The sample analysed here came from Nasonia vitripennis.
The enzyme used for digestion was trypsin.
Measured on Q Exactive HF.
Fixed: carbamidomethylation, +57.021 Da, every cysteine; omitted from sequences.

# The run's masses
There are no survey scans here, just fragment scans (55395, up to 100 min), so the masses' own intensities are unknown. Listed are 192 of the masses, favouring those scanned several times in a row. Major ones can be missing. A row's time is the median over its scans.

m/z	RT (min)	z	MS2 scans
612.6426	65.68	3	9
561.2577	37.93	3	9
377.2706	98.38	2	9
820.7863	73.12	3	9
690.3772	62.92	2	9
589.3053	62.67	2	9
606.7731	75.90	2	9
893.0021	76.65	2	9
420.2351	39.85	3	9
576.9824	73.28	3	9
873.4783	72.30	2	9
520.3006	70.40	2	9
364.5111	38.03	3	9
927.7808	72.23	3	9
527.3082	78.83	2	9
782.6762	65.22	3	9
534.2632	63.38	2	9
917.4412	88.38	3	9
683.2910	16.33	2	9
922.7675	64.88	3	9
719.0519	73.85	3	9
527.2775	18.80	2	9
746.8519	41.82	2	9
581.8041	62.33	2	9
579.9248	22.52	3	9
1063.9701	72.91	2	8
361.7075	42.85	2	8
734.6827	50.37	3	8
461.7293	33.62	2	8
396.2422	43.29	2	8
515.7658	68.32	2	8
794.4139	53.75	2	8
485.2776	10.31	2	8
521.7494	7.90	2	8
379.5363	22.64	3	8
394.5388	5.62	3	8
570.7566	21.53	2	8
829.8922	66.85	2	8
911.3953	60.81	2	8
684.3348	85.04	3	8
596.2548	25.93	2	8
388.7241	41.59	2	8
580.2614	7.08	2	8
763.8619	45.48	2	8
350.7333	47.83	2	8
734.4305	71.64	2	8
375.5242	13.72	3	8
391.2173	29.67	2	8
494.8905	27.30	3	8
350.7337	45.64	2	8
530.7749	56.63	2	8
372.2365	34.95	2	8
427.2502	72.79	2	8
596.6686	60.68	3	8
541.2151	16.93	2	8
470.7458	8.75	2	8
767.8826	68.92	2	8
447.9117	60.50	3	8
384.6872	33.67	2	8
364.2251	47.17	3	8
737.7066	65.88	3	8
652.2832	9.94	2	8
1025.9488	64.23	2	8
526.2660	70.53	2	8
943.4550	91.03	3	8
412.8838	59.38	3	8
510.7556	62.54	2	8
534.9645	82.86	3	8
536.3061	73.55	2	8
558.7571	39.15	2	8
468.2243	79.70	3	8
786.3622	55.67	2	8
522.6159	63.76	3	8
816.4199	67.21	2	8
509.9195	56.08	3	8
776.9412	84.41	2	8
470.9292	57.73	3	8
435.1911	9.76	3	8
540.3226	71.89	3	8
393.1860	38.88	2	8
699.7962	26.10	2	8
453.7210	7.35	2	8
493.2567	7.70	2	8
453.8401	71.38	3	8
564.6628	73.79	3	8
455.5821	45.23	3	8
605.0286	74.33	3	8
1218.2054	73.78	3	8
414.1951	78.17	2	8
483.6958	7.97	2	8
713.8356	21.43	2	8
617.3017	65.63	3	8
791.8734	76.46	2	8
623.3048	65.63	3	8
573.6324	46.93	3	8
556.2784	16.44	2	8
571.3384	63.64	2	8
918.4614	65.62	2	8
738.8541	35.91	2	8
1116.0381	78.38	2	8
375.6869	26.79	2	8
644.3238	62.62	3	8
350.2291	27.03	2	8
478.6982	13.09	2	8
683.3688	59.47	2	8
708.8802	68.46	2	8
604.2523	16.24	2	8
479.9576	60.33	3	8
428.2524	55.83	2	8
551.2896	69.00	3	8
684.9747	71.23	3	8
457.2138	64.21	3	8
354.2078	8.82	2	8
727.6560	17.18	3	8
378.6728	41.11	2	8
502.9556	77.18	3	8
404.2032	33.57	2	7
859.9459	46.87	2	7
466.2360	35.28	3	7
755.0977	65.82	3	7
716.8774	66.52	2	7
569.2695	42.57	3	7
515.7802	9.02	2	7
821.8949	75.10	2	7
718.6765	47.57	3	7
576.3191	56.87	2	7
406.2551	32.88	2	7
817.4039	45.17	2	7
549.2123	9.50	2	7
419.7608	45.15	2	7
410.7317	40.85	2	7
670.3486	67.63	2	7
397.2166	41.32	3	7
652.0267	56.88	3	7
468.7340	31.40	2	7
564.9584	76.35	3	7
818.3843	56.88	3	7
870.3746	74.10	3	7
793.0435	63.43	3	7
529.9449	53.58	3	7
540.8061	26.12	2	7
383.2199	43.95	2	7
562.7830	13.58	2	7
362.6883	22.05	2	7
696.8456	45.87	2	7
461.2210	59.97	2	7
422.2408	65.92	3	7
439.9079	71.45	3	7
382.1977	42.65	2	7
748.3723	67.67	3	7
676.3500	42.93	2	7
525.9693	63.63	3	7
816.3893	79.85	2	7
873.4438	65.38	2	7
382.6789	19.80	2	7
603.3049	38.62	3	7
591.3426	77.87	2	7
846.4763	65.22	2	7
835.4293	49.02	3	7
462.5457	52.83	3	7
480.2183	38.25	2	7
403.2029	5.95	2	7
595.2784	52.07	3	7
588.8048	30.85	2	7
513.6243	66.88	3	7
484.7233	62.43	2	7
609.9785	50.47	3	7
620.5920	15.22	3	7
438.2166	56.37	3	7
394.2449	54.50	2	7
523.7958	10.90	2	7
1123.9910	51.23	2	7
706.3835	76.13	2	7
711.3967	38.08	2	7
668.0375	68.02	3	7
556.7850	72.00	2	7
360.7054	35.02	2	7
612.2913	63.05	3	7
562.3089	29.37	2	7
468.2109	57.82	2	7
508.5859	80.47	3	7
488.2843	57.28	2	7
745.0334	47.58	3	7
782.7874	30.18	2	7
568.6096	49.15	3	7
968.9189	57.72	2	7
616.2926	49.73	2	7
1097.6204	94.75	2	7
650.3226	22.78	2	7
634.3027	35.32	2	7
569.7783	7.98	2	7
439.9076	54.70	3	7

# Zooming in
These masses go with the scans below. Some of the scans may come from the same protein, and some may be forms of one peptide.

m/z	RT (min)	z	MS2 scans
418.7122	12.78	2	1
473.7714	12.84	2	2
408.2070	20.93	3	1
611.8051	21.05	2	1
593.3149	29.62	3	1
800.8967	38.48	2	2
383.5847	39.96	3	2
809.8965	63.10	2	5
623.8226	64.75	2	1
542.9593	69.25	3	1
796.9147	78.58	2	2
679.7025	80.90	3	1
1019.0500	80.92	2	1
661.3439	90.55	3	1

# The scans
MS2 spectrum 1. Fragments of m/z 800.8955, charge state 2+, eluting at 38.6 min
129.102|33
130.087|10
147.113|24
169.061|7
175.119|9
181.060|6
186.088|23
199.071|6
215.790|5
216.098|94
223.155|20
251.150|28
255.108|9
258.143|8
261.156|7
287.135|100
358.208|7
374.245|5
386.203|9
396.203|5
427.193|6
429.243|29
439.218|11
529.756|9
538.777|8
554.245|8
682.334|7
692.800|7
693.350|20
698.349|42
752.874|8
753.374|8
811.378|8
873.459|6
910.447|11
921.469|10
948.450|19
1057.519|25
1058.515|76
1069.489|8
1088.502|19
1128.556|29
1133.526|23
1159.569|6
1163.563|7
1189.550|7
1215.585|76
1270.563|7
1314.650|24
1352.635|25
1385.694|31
Proposed peptide: SQAVSAFVEKDYEK
Posterior probability: 99%
From: STI1 domain-containing protein (100680118, A0A7M7HAW2)
Matched peaks: 147.11 -> y1 | 439.22 -> y3 | 554.25 -> y4 | 682.33 -> y5 | 811.38 -> y6 | 910.45 -> y7 | 1057.52 -> y8 | 1128.56 -> y9 | 1215.59 -> y10 | 1314.65 -> y11 | 1385.69 -> y12 | 693.35 -> y12 2+ | 216.10 -> b2 | 287.14 -> b3 | 386.20 -> b4 | 129.10 -> y1-H2O | 130.09 -> y1-NH3 | 258.14 -> y2-H2O | 199.07 -> b2-NH3 | 358.21 -> a4

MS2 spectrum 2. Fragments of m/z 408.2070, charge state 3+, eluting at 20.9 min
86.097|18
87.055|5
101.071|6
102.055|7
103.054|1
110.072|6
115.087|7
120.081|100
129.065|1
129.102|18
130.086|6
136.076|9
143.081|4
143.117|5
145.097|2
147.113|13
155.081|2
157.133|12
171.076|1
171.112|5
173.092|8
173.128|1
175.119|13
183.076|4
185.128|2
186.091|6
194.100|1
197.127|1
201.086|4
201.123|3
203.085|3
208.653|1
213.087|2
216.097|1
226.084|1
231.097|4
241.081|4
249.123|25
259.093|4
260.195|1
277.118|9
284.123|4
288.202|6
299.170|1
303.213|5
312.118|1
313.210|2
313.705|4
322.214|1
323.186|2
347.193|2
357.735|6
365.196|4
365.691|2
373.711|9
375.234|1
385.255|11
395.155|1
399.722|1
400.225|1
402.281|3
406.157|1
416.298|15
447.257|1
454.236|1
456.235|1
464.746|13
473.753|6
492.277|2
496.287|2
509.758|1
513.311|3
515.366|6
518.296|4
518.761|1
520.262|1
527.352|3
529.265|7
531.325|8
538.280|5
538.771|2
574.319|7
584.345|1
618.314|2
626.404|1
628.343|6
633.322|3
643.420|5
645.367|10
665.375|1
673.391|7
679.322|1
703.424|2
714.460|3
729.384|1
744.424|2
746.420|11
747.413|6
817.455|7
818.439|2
Proposed peptide: FEEATNDLRK
Posterior probability: 99%
From: STI1 domain-containing protein (100680118, A0A7M7HAW2)
Matched peaks: 147.11 -> y1 | 303.21 -> y2 | 416.30 -> y3 | 208.65 -> y3 2+ | 531.33 -> y4 | 645.37 -> y5 | 323.19 -> y5 2+ | 746.42 -> y6 | 373.71 -> y6 2+ | 817.46 -> y7 | 473.75 -> y8 2+ | 538.28 -> y9 2+ | 277.12 -> b2 | 406.16 -> b3 | 129.10 -> y1-H2O | 130.09 -> y1-NH3 | 513.31 -> y4-H2O | 628.34 -> y5-NH3 | 729.38 -> y6-NH3 | 365.20 -> y6-NH3 2+ | 400.23 -> y7-H2O 2+ | 464.75 -> y8-H2O 2+ | 529.27 -> y9-H2O 2+ | 249.12 -> a2 | 145.10 -> int. AT-CO | 155.08 -> int. AT-H2O | 173.09 -> int. AT | 183.08 -> int. EA-H2O | 201.09 -> int. EA | 216.10 -> int. TN | 231.10 -> int. EE-CO | 241.08 -> int. EE-H2O | 259.09 -> int. EE | 86.10 -> imm. L/I | 87.06 -> imm. N | 102.06 -> imm. E | 120.08 -> imm. F
Probable co-eluting peptide: KYLSPDASNVK, charge 3, m/z 407.89; its peaks: 447.26 -> y4 | 492.28 -> b4 | 518.30 -> y5 | 633.32 -> y6

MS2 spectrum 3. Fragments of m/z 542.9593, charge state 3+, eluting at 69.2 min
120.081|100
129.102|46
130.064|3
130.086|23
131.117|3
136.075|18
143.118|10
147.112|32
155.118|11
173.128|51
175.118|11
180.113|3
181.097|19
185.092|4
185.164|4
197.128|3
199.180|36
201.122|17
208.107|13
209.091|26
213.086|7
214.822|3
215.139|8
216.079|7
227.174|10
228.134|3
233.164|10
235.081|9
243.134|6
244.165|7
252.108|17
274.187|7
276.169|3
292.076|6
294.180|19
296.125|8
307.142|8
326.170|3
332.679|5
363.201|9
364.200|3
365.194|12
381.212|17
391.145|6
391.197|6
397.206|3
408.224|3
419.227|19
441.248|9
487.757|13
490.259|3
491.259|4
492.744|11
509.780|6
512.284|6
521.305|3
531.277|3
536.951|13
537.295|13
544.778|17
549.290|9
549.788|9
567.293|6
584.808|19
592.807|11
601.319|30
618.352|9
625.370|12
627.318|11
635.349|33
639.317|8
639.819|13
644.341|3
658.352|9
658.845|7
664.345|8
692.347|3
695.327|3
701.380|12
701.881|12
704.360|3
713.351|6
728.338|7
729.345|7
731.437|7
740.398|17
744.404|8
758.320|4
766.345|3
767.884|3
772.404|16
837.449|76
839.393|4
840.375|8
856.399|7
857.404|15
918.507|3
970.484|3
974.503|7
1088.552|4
Proposed peptide: QPSIINHPDLAFFK
Posterior probability: 99%
From: STI1 domain-containing protein (100680118, A0A7M7HAW2)
Matched peaks: 147.11 -> y1 | 294.18 -> y2 | 441.25 -> y3 | 512.28 -> y4 | 625.37 -> y5 | 740.40 -> y6 | 837.45 -> y7 | 419.23 -> y7 2+ | 974.50 -> y8 | 487.76 -> y8 2+ | 1088.55 -> y9 | 544.78 -> y9 2+ | 601.32 -> y10 2+ | 701.38 -> y12 2+ | 129.10 -> y1-H2O | 130.09 -> y1-NH3 | 276.17 -> y2-H2O | 592.81 -> y10-NH3 2+ | 208.11 -> b2-H2O | 209.09 -> b2-NH3 | 296.13 -> b3-NH3 | 408.22 -> b4-H2O | 521.31 -> b5-H2O | 635.35 -> b6-H2O | 772.40 -> b7-H2O | 492.74 -> b9-H2O 2+ | 549.29 -> b10-H2O 2+ | 584.81 -> b11-H2O 2+ | 536.95 -> p-H2O 3+ | 173.13 -> int. SI-CO | 185.09 -> int. PS | 199.18 -> int. II-CO | 201.12 -> int. SI | 213.09 -> int. PD | 227.17 -> int. II | 228.13 -> int. IN | 252.11 -> int. NH | 326.17 -> int. PDL | 365.19 -> int. INH | 397.21 -> int. PDLA | 120.08 -> imm. F | 549.79 -> b10-H2O 2+ isotope | 701.88 -> y12 2+ isotope

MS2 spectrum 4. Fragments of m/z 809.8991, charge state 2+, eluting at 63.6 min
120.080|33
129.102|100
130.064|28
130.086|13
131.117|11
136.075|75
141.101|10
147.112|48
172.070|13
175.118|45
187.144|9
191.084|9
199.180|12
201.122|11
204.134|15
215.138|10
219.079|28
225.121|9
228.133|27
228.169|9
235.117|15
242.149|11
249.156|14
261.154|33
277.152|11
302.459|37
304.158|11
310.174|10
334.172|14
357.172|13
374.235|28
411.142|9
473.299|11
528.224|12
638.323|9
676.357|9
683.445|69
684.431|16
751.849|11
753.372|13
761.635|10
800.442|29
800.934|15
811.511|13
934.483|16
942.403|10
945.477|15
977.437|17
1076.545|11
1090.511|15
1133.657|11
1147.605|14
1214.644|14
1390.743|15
Proposed peptide: M[Oxidation]AGECEEIPIVIGGK
Posterior probability: 90%
From: Multifunctional fusion protein (A0A7M7LJ07)
Matched peaks: 147.11 -> y1 | 204.13 -> y2 | 261.15 -> y3 | 374.24 -> y4 | 473.30 -> y5 | 683.45 -> y7 | 1214.64 -> y11 | 219.08 -> b2 | 129.10 -> y1-H2O | 130.09 -> y1-NH3 | 191.08 -> a2 | 228.13 -> int. IGG

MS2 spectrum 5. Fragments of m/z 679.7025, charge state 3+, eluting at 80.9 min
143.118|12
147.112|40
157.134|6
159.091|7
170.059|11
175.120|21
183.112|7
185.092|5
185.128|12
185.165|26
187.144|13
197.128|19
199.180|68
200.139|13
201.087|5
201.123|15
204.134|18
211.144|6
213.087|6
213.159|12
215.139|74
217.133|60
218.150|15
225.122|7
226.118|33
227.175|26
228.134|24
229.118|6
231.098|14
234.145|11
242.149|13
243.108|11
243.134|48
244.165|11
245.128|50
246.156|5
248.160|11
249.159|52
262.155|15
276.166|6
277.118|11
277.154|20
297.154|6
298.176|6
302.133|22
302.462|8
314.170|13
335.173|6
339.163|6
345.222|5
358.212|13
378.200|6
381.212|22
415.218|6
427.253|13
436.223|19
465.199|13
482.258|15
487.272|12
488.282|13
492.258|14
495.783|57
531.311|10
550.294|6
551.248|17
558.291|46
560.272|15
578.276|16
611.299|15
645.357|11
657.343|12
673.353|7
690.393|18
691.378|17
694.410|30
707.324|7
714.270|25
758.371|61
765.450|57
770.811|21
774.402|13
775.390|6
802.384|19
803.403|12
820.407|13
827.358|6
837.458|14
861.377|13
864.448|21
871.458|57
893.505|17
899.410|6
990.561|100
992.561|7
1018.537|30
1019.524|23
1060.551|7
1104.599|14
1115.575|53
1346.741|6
Proposed peptide: LYTEAIELNPQASLLYAK
Posterior probability: 99%
From: STI1 domain-containing protein (100680118, A0A7M7HAW2)
Matched peaks: 147.11 -> y1 | 218.15 -> y2 | 381.21 -> y3 | 694.41 -> y6 | 765.45 -> y7 | 893.51 -> y8 | 990.56 -> y9 | 495.78 -> y9 2+ | 1104.60 -> y10 | 1346.74 -> y12 | 277.15 -> b2 | 378.20 -> b3 | 578.28 -> b5 | 820.41 -> b7 | 200.14 -> y2-H2O | 201.12 -> y2-NH3 | 487.27 -> y9-NH3 2+ | 560.27 -> b5-H2O | 673.35 -> b6-H2O | 802.38 -> b7-H2O | 249.16 -> a2 | 297.15 -> int. PQA | 302.13 -> int. TEA | 314.17 -> int. EAI | 415.22 -> int. TEAI | 427.25 -> int. AIEL | 465.20 -> int. YTEA

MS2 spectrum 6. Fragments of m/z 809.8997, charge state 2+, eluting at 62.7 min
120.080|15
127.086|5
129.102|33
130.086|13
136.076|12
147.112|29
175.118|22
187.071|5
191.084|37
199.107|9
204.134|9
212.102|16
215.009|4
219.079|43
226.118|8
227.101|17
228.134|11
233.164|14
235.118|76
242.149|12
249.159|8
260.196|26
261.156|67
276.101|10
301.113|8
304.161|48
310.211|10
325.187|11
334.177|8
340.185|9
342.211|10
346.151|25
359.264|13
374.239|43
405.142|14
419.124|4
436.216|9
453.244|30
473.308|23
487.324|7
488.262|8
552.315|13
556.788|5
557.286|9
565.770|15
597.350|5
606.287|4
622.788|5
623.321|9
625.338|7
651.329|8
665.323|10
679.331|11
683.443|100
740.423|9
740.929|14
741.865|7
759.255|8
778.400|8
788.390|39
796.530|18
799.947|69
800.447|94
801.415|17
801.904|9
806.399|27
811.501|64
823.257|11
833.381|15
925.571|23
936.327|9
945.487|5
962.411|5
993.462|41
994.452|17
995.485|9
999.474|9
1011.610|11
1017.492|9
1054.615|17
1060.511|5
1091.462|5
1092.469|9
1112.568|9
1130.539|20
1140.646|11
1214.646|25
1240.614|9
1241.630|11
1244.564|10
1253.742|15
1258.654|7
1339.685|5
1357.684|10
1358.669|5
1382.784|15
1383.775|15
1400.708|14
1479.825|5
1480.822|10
The same precursor as scan 4. Recurring here: scan 4's b2, y1, y2, y3, y4, y5, y7 and y11.
Proposed peptide: M[Oxidation]AGECEEIPIVIGGK
Posterior probability: 90%
From: Multifunctional fusion protein (A0A7M7LJ07)
Matched peaks: 147.11 -> y1 | 204.13 -> y2 | 261.16 -> y3 | 374.24 -> y4 | 473.31 -> y5 | 683.44 -> y7 | 796.53 -> y8 | 925.57 -> y9 | 1054.62 -> y10 | 1214.65 -> y11 | 1400.71 -> y13 | 219.08 -> b2 | 276.10 -> b3 | 405.14 -> b4 | 823.26 -> b7 | 129.10 -> y1-H2O | 130.09 -> y1-NH3 | 212.10 -> b3-CH4SO | 191.08 -> a2 | 228.13 -> int. IGG | 310.21 -> int. PIV | 340.19 -> int. EIP | 419.12 -> int. ECE
Probable co-eluting peptide: HPELESIPNLQVIK, charge 2, m/z 808.96; its peaks: 235.12 -> b2 | 260.20 -> y2 | 359.26 -> y3 | 487.32 -> y4 | 606.29 -> b5 | 806.40 -> b7 | 811.50 -> y7 | 1253.74 -> y11 | 1382.78 -> y12

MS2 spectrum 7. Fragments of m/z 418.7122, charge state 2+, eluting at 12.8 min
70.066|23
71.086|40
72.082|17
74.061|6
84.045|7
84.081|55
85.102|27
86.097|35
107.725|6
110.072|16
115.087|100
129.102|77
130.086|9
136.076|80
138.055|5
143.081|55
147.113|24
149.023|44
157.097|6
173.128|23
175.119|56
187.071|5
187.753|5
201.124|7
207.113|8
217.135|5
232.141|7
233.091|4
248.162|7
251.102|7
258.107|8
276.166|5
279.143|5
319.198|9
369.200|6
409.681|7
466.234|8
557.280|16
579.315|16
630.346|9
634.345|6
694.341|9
Proposed peptide: AADLM[Oxidation]ATK
Posterior probability: 99%
From: Multifunctional fusion protein (A0A7M7LJ07)
Matched peaks: 147.11 -> y1 | 248.16 -> y2 | 319.20 -> y3 | 466.23 -> y4 | 579.32 -> y5 | 694.34 -> y6 | 143.08 -> b2 | 258.11 -> b3 | 129.10 -> y1-H2O | 130.09 -> y1-NH3 | 630.35 -> y6-CH4SO | 115.09 -> a2 | 74.06 -> imm. T | 84.08 -> imm. K-NH3 | 86.10 -> imm. L/I

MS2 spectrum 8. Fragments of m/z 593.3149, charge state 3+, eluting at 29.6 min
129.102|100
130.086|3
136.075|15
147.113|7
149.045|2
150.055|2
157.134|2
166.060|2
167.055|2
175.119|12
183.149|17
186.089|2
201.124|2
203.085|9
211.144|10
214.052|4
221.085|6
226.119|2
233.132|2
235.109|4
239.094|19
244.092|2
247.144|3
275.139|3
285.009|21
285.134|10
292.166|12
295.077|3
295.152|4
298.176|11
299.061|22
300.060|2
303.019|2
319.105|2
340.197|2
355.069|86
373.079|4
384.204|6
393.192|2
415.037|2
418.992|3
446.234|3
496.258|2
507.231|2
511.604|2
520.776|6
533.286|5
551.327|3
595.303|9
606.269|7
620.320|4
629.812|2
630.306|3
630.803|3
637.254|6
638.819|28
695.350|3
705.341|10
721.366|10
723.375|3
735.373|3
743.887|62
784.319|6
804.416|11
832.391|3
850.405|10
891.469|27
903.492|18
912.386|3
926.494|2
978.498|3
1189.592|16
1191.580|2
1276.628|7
Proposed peptide: YKPISPNKETLNSMR
Posterior probability: 99%
From: Multifunctional fusion protein (A0A7M7LJ07)
Matched peaks: 175.12 -> y1 | 393.19 -> y3 | 507.23 -> y4 | 620.32 -> y5 | 721.37 -> y6 | 850.41 -> y7 | 978.50 -> y8 | 1189.59 -> y10 | 595.30 -> y10 2+ | 1276.63 -> y11 | 638.82 -> y11 2+ | 695.35 -> y12 2+ | 743.89 -> y13 2+ | 496.26 -> y13 3+ | 292.17 -> b2 | 832.39 -> y7-H2O | 629.81 -> y11-H2O 2+ | 630.31 -> y11-NH3 2+ | 735.37 -> y13-NH3 2+ | 275.14 -> b2-NH3 | 520.78 -> b9-NH3 2+ | 298.18 -> int. PIS | 340.20 -> int. PNK | 136.08 -> imm. Y | 630.80 -> y11-NH3 2+ isotope

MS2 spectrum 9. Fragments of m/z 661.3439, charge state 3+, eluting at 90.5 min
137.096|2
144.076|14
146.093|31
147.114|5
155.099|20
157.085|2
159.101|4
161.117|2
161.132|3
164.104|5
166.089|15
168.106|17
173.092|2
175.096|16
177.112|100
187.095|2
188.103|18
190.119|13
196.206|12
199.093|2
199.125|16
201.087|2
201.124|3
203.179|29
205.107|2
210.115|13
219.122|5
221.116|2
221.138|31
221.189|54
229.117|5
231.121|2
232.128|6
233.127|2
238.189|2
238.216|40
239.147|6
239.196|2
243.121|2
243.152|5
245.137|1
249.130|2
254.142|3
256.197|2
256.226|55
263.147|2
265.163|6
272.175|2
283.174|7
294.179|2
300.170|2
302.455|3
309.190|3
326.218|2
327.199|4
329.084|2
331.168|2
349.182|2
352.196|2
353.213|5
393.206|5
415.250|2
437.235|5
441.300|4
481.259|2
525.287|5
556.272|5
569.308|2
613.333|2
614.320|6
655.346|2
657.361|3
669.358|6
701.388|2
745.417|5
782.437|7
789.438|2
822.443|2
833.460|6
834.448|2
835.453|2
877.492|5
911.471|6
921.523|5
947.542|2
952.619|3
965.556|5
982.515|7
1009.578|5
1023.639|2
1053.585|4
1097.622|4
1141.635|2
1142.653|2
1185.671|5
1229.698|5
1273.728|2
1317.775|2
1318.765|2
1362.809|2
Proposed peptide: TAIQAEIDSAAELIDFFK
Posterior probability: 90%
From: Multifunctional fusion protein (A0A7M7LJ07)
Matched peaks: 147.11 -> y1 | 294.18 -> y2 | 556.27 -> y4 | 669.36 -> y5 | 782.44 -> y6 | 911.47 -> y7 | 982.52 -> y8 | 173.09 -> b2 | 614.32 -> b6 | 655.35 -> p-H2O 3+

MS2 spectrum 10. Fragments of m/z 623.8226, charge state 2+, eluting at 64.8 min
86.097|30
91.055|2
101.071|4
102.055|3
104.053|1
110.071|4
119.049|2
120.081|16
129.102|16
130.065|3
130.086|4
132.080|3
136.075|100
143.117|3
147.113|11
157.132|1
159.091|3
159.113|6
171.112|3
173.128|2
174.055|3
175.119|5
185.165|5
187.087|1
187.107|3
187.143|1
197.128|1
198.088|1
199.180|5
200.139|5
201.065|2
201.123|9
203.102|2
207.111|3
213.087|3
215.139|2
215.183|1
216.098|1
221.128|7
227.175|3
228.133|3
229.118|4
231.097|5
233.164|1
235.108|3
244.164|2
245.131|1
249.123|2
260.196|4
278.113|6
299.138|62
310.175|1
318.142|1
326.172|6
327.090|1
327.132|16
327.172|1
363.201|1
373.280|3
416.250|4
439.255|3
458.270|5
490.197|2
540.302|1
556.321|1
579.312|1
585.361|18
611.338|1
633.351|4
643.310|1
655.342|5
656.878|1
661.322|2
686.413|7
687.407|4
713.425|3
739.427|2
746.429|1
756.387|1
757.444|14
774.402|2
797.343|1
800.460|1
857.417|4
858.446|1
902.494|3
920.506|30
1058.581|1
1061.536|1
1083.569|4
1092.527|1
Proposed peptide: YYYATPDLLK
Posterior probability: 99%
From: Multifunctional fusion protein (A0A7M7LJ07)
Matched peaks: 147.11 -> y1 | 260.20 -> y2 | 373.28 -> y3 | 585.36 -> y5 | 686.41 -> y6 | 757.44 -> y7 | 920.51 -> y8 | 1083.57 -> y9 | 327.13 -> b2 | 490.20 -> b3 | 129.10 -> y1-H2O | 130.09 -> y1-NH3 | 739.43 -> y7-H2O | 902.49 -> y8-H2O | 299.14 -> a2 | 199.18 -> int. LL-CO | 201.12 -> int. DL-CO | 207.11 -> int. YA-CO | 213.09 -> int. PD | 227.18 -> int. LL | 229.12 -> int. DL | 235.11 -> int. YA | 326.17 -> int. PDL | 439.26 -> int. PDLL | 86.10 -> imm. L/I | 136.08 -> imm. Y

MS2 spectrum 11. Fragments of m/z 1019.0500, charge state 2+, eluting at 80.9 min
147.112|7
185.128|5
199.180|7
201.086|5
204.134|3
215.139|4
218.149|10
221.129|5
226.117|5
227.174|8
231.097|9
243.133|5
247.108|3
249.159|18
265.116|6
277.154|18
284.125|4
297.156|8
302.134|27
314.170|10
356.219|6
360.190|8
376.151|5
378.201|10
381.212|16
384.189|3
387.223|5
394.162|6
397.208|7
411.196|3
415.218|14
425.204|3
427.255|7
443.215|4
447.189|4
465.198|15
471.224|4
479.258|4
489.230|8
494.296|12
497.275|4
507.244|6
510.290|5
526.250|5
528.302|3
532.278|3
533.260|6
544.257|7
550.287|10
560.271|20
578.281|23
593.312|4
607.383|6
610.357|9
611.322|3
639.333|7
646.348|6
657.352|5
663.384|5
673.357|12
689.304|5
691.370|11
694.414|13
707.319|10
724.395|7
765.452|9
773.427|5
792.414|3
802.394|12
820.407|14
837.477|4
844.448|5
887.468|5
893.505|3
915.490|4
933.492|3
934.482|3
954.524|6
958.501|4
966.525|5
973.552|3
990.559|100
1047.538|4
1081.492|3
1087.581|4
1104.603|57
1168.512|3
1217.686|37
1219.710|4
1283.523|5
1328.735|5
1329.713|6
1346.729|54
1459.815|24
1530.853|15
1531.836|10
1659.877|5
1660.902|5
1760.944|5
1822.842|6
The same neutral mass as scan 5, at another charge and at about the same time. Recurring here: that scan's y2, y3, y6, y7, y8, y9, y10 and y12.
Proposed peptide: LYTEAIELNPQASLLYAK
Posterior probability: 99%
From: STI1 domain-containing protein (100680118, A0A7M7HAW2)
Matched peaks: 147.11 -> y1 | 218.15 -> y2 | 381.21 -> y3 | 494.30 -> y4 | 607.38 -> y5 | 694.41 -> y6 | 765.45 -> y7 | 893.51 -> y8 | 990.56 -> y9 | 1104.60 -> y10 | 1217.69 -> y11 | 1346.73 -> y12 | 1459.82 -> y13 | 1530.85 -> y14 | 1659.88 -> y15 | 1760.94 -> y16 | 277.15 -> b2 | 378.20 -> b3 | 507.24 -> b4 | 578.28 -> b5 | 691.37 -> b6 | 820.41 -> b7 | 933.49 -> b8 | 1047.54 -> b9 | 1087.58 -> y10-NH3 | 1329.71 -> y12-NH3 | 360.19 -> b3-H2O | 489.23 -> b4-H2O | 560.27 -> b5-H2O | 673.36 -> b6-H2O | 802.39 -> b7-H2O | 915.49 -> b8-H2O | 249.16 -> a2 | 550.29 -> a5 | 792.41 -> a7 | 185.13 -> int. AI | 199.18 -> int. LL-CO | 201.09 -> int. EA | 215.14 -> int. IE-CO | 226.12 -> int. PQ | 227.17 -> int. LL | 231.10 -> int. TE | 243.13 -> int. IE | 247.11 -> int. YT-H2O | 265.12 -> int. YT | 284.13 -> int. TEA-H2O | 297.16 -> int. PQA | 302.13 -> int. TEA | 314.17 -> int. EAI | 356.22 -> int. IEL | 376.15 -> int. YTE-H2O | 384.19 -> int. PQAS | 394.16 -> int. YTE | 411.20 -> int. NPQA | 415.22 -> int. TEAI | 427.26 -> int. AIEL | 443.22 -> int. EAIE | 465.20 -> int. YTEA | 610.36 -> int. PQASLL

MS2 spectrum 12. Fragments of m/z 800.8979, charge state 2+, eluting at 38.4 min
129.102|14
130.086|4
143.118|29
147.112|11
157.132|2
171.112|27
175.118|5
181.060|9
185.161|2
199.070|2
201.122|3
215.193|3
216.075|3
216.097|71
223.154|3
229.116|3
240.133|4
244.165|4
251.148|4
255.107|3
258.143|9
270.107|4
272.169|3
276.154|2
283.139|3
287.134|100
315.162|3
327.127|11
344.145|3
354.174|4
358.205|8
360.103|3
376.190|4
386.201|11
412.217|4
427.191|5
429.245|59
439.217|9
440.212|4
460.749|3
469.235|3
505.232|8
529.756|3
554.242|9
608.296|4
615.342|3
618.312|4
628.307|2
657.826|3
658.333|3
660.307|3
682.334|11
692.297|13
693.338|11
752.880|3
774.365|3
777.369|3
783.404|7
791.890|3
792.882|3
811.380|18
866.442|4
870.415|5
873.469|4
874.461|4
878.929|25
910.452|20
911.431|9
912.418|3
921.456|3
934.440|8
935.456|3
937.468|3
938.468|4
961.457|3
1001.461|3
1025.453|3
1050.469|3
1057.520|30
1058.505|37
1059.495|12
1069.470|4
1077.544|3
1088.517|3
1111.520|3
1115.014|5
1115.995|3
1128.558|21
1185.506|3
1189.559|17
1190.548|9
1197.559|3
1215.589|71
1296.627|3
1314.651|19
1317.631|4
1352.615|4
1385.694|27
Same precursor as scan 1 and at about the same time. Shared peaks include scan 1's y6, y7, y8, y9, y10, y11, y12 and y12 2+.
Proposed peptide: SQAVSAFVEKDYEK
Posterior probability: 99%
From: STI1 domain-containing protein (100680118, A0A7M7HAW2)
Matched peaks: 147.11 -> y1 | 276.15 -> y2 | 439.22 -> y3 | 554.24 -> y4 | 682.33 -> y5 | 811.38 -> y6 | 910.45 -> y7 | 1057.52 -> y8 | 1128.56 -> y9 | 1215.59 -> y10 | 608.30 -> y10 2+ | 1314.65 -> y11 | 657.83 -> y11 2+ | 1385.69 -> y12 | 693.34 -> y12 2+ | 216.10 -> b2 | 287.13 -> b3 | 386.20 -> b4 | 129.10 -> y1-H2O | 130.09 -> y1-NH3 | 258.14 -> y2-H2O | 1111.52 -> y9-NH3 | 1197.56 -> y10-H2O | 1296.63 -> y11-H2O | 199.07 -> b2-NH3 | 270.11 -> b3-NH3 | 358.21 -> a4 | 791.89 -> p-H2O 2+ | 143.12 -> int. AV-CO | 171.11 -> int. AV | 201.12 -> int. VE-CO | 229.12 -> int. VE | 658.33 -> y11 2+ isotope

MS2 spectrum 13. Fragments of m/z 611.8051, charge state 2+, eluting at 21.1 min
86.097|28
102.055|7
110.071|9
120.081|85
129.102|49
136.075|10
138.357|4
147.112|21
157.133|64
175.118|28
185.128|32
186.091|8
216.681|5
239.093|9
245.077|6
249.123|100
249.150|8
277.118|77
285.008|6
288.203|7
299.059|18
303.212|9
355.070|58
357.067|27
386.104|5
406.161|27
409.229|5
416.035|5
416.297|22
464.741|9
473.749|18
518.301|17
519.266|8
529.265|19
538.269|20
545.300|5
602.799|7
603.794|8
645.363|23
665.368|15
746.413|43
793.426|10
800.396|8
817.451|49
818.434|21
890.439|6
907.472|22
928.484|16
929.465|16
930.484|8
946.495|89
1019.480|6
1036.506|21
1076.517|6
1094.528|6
Same neutral mass as scan 2, in a different charge state and at about the same time. Shared peaks include scan 2's y1, y2, y3, y5, y6, y7, y8 2+ and y9 2+.
Proposed peptide: FEEATNDLRK
Posterior probability: 99%
From: STI1 domain-containing protein (100680118, A0A7M7HAW2)
Matched peaks: 147.11 -> y1 | 303.21 -> y2 | 416.30 -> y3 | 645.36 -> y5 | 746.41 -> y6 | 817.45 -> y7 | 409.23 -> y7 2+ | 946.50 -> y8 | 473.75 -> y8 2+ | 538.27 -> y9 2+ | 277.12 -> b2 | 406.16 -> b3 | 129.10 -> y1-H2O | 928.48 -> y8-H2O | 929.47 -> y8-NH3 | 464.74 -> y8-H2O 2+ | 529.27 -> y9-H2O 2+ | 249.12 -> a2 | 602.80 -> p-H2O 2+ | 86.10 -> imm. L/I | 102.06 -> imm. E | 120.08 -> imm. F
Probable co-eluting peptide: ALENQFNTKR, charge 2, m/z 610.82; its peaks: 175.12 -> y1 | 185.13 -> b2 | 518.30 -> y4 | 665.37 -> y5 | 793.43 -> y6 | 907.47 -> y7

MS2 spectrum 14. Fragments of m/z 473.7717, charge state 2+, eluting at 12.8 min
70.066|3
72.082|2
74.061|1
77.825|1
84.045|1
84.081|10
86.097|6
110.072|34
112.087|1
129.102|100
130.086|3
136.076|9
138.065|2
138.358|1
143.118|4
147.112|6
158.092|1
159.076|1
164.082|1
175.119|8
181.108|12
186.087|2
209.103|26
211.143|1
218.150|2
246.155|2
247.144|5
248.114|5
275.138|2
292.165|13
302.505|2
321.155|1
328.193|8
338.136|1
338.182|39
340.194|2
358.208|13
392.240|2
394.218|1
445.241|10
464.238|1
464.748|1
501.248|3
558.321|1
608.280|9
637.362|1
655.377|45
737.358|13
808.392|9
Compared with scan 8, the neutral mass is about 831.39 Da lighter. The peaks in common include that scan's b2. Shifted by that mass, divided by the ion's charge: scan 8's y10 to 358.21 (y3 here), y11 to 445.24 (y4 here), y13 2+ to 328.19 (y6 2+ here).
Proposed peptide: YKPISPNK
Posterior probability: 99%
From: Multifunctional fusion protein (A0A7M7LJ07)
Matched peaks: 147.11 -> y1 | 358.21 -> y3 | 445.24 -> y4 | 558.32 -> y5 | 655.38 -> y6 | 328.19 -> y6 2+ | 392.24 -> y7 2+ | 292.17 -> b2 | 129.10 -> y1-H2O | 130.09 -> y1-NH3 | 637.36 -> y6-H2O | 275.14 -> b2-NH3 | 70.07 -> imm. P | 84.08 -> imm. K-NH3 | 86.10 -> imm. L/I | 136.08 -> imm. Y

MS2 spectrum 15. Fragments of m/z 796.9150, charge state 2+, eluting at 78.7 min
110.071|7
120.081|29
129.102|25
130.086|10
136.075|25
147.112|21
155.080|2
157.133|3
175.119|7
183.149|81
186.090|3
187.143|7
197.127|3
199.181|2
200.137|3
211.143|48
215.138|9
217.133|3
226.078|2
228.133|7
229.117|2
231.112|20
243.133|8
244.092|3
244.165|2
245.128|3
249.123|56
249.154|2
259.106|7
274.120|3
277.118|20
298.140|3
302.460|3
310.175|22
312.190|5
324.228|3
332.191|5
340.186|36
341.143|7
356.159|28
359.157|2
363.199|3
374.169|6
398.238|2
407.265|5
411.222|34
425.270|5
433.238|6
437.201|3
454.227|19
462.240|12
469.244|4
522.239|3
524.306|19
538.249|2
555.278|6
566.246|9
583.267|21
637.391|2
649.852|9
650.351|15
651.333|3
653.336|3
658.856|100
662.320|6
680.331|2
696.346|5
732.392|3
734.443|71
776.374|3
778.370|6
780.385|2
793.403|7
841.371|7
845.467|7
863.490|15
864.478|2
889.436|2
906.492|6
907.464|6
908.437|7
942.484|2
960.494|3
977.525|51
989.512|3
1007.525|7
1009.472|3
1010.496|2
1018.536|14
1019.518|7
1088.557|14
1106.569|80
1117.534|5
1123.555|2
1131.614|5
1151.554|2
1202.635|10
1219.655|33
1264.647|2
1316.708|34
Proposed peptide: EFPLENEPILTYK
Posterior probability: 99%
From: Multifunctional fusion protein (A0A7M7LJ07)
Matched peaks: 147.11 -> y1 | 310.18 -> y2 | 411.22 -> y3 | 524.31 -> y4 | 637.39 -> y5 | 734.44 -> y6 | 863.49 -> y7 | 977.53 -> y8 | 1106.57 -> y9 | 1219.66 -> y10 | 1316.71 -> y11 | 658.86 -> y11 2+ | 732.39 -> y12 2+ | 277.12 -> b2 | 374.17 -> b3 | 129.10 -> y1-H2O | 130.09 -> y1-NH3 | 845.47 -> y7-H2O | 960.49 -> y8-NH3 | 1088.56 -> y9-H2O | 1202.64 -> y10-NH3 | 649.85 -> y11-H2O 2+ | 259.11 -> b2-H2O | 356.16 -> b3-H2O | 469.24 -> b4-H2O | 841.37 -> b7-H2O | 249.12 -> a2 | 183.15 -> int. PL-CO | 187.14 -> int. LT-CO | 197.13 -> int. LT-H2O | 211.14 -> int. PL | 215.14 -> int. LT | 217.13 -> int. FP-CO | 243.13 -> int. LE | 244.09 -> int. EN | 245.13 -> int. FP | 324.23 -> int. PIL | 340.19 -> int. PLE | 341.14 -> int. NEP | 454.23 -> int. PLEN | 583.27 -> int. PLENE | 120.08 -> imm. F | 136.08 -> imm. Y

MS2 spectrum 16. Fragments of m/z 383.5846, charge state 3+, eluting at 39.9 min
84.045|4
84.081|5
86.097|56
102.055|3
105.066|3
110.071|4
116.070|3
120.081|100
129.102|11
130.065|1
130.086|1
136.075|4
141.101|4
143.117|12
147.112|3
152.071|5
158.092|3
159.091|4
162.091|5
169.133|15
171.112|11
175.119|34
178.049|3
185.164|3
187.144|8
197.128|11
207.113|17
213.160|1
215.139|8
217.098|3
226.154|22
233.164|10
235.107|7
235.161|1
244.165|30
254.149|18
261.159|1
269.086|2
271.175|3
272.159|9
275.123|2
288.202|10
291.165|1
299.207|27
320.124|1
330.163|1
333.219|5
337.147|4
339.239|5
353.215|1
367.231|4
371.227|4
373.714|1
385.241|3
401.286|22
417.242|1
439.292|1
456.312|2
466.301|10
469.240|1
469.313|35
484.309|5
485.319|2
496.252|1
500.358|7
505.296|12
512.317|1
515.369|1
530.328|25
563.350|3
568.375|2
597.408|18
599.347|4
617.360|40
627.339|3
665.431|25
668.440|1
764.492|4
Proposed peptide: LGTIVPVPKPK
Posterior probability: 99%
From: Multifunctional fusion protein (A0A7M7LJ07)
Matched peaks: 147.11 -> y1 | 244.17 -> y2 | 469.31 -> y4 | 235.16 -> y4 2+ | 568.38 -> y5 | 665.43 -> y6 | 333.22 -> y6 2+ | 764.49 -> y7 | 439.29 -> y8 2+ | 171.11 -> b2 | 272.16 -> b3 | 385.24 -> b4 | 484.31 -> b5 | 129.10 -> y1-H2O | 130.09 -> y1-NH3 | 226.15 -> y2-H2O | 254.15 -> b3-H2O | 367.23 -> b4-H2O | 466.30 -> b5-H2O | 563.35 -> b6-H2O | 143.12 -> a2 | 371.23 -> int. GTIV | 84.08 -> imm. K-NH3 | 86.10 -> imm. L/I

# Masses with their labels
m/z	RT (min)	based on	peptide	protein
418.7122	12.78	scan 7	AADLM[Oxidation]ATK	Multifunctional fusion protein (A0A7M7LJ07)
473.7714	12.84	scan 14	YKPISPNK	Multifunctional fusion protein (A0A7M7LJ07)
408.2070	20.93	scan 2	FEEATNDLRK	STI1 domain-containing protein (A0A7M7HAW2)
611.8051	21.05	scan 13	FEEATNDLRK	STI1 domain-containing protein (A0A7M7HAW2)
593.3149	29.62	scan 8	YKPISPNKETLNSMR	Multifunctional fusion protein (A0A7M7LJ07)
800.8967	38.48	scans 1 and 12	SQAVSAFVEKDYEK	STI1 domain-containing protein (A0A7M7HAW2)
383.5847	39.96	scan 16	LGTIVPVPKPK	Multifunctional fusion protein (A0A7M7LJ07)
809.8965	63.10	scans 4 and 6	M[Oxidation]AGECEEIPIVIGGK	Multifunctional fusion protein (A0A7M7LJ07)
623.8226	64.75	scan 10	YYYATPDLLK	Multifunctional fusion protein (A0A7M7LJ07)
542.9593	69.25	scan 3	QPSIINHPDLAFFK	STI1 domain-containing protein (A0A7M7HAW2)
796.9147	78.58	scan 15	EFPLENEPILTYK	Multifunctional fusion protein (A0A7M7LJ07)
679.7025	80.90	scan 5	LYTEAIELNPQASLLYAK	STI1 domain-containing protein (A0A7M7HAW2)
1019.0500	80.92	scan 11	LYTEAIELNPQASLLYAK	STI1 domain-containing protein (A0A7M7HAW2)
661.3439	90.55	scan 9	TAIQAEIDSAAELIDFFK	Multifunctional fusion protein (A0A7M7LJ07)

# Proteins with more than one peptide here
- Scans 1, 2, 3, 5, 11, 12 and 13: 4 peptides of STI1 domain-containing protein (100680118, A0A7M7HAW2). These scans cover residues 30-43, 128-141, 145-162 and 207-216 of its 361 residues.
- Scans 4, 6, 7, 8, 9, 10, 14, 15 and 16: 8 peptides of Multifunctional fusion protein (A0A7M7LJ07). These scans cover residues 22-45, 61-75, 98-107, 135-142, 158-175 and 187-201 of its 568 residues.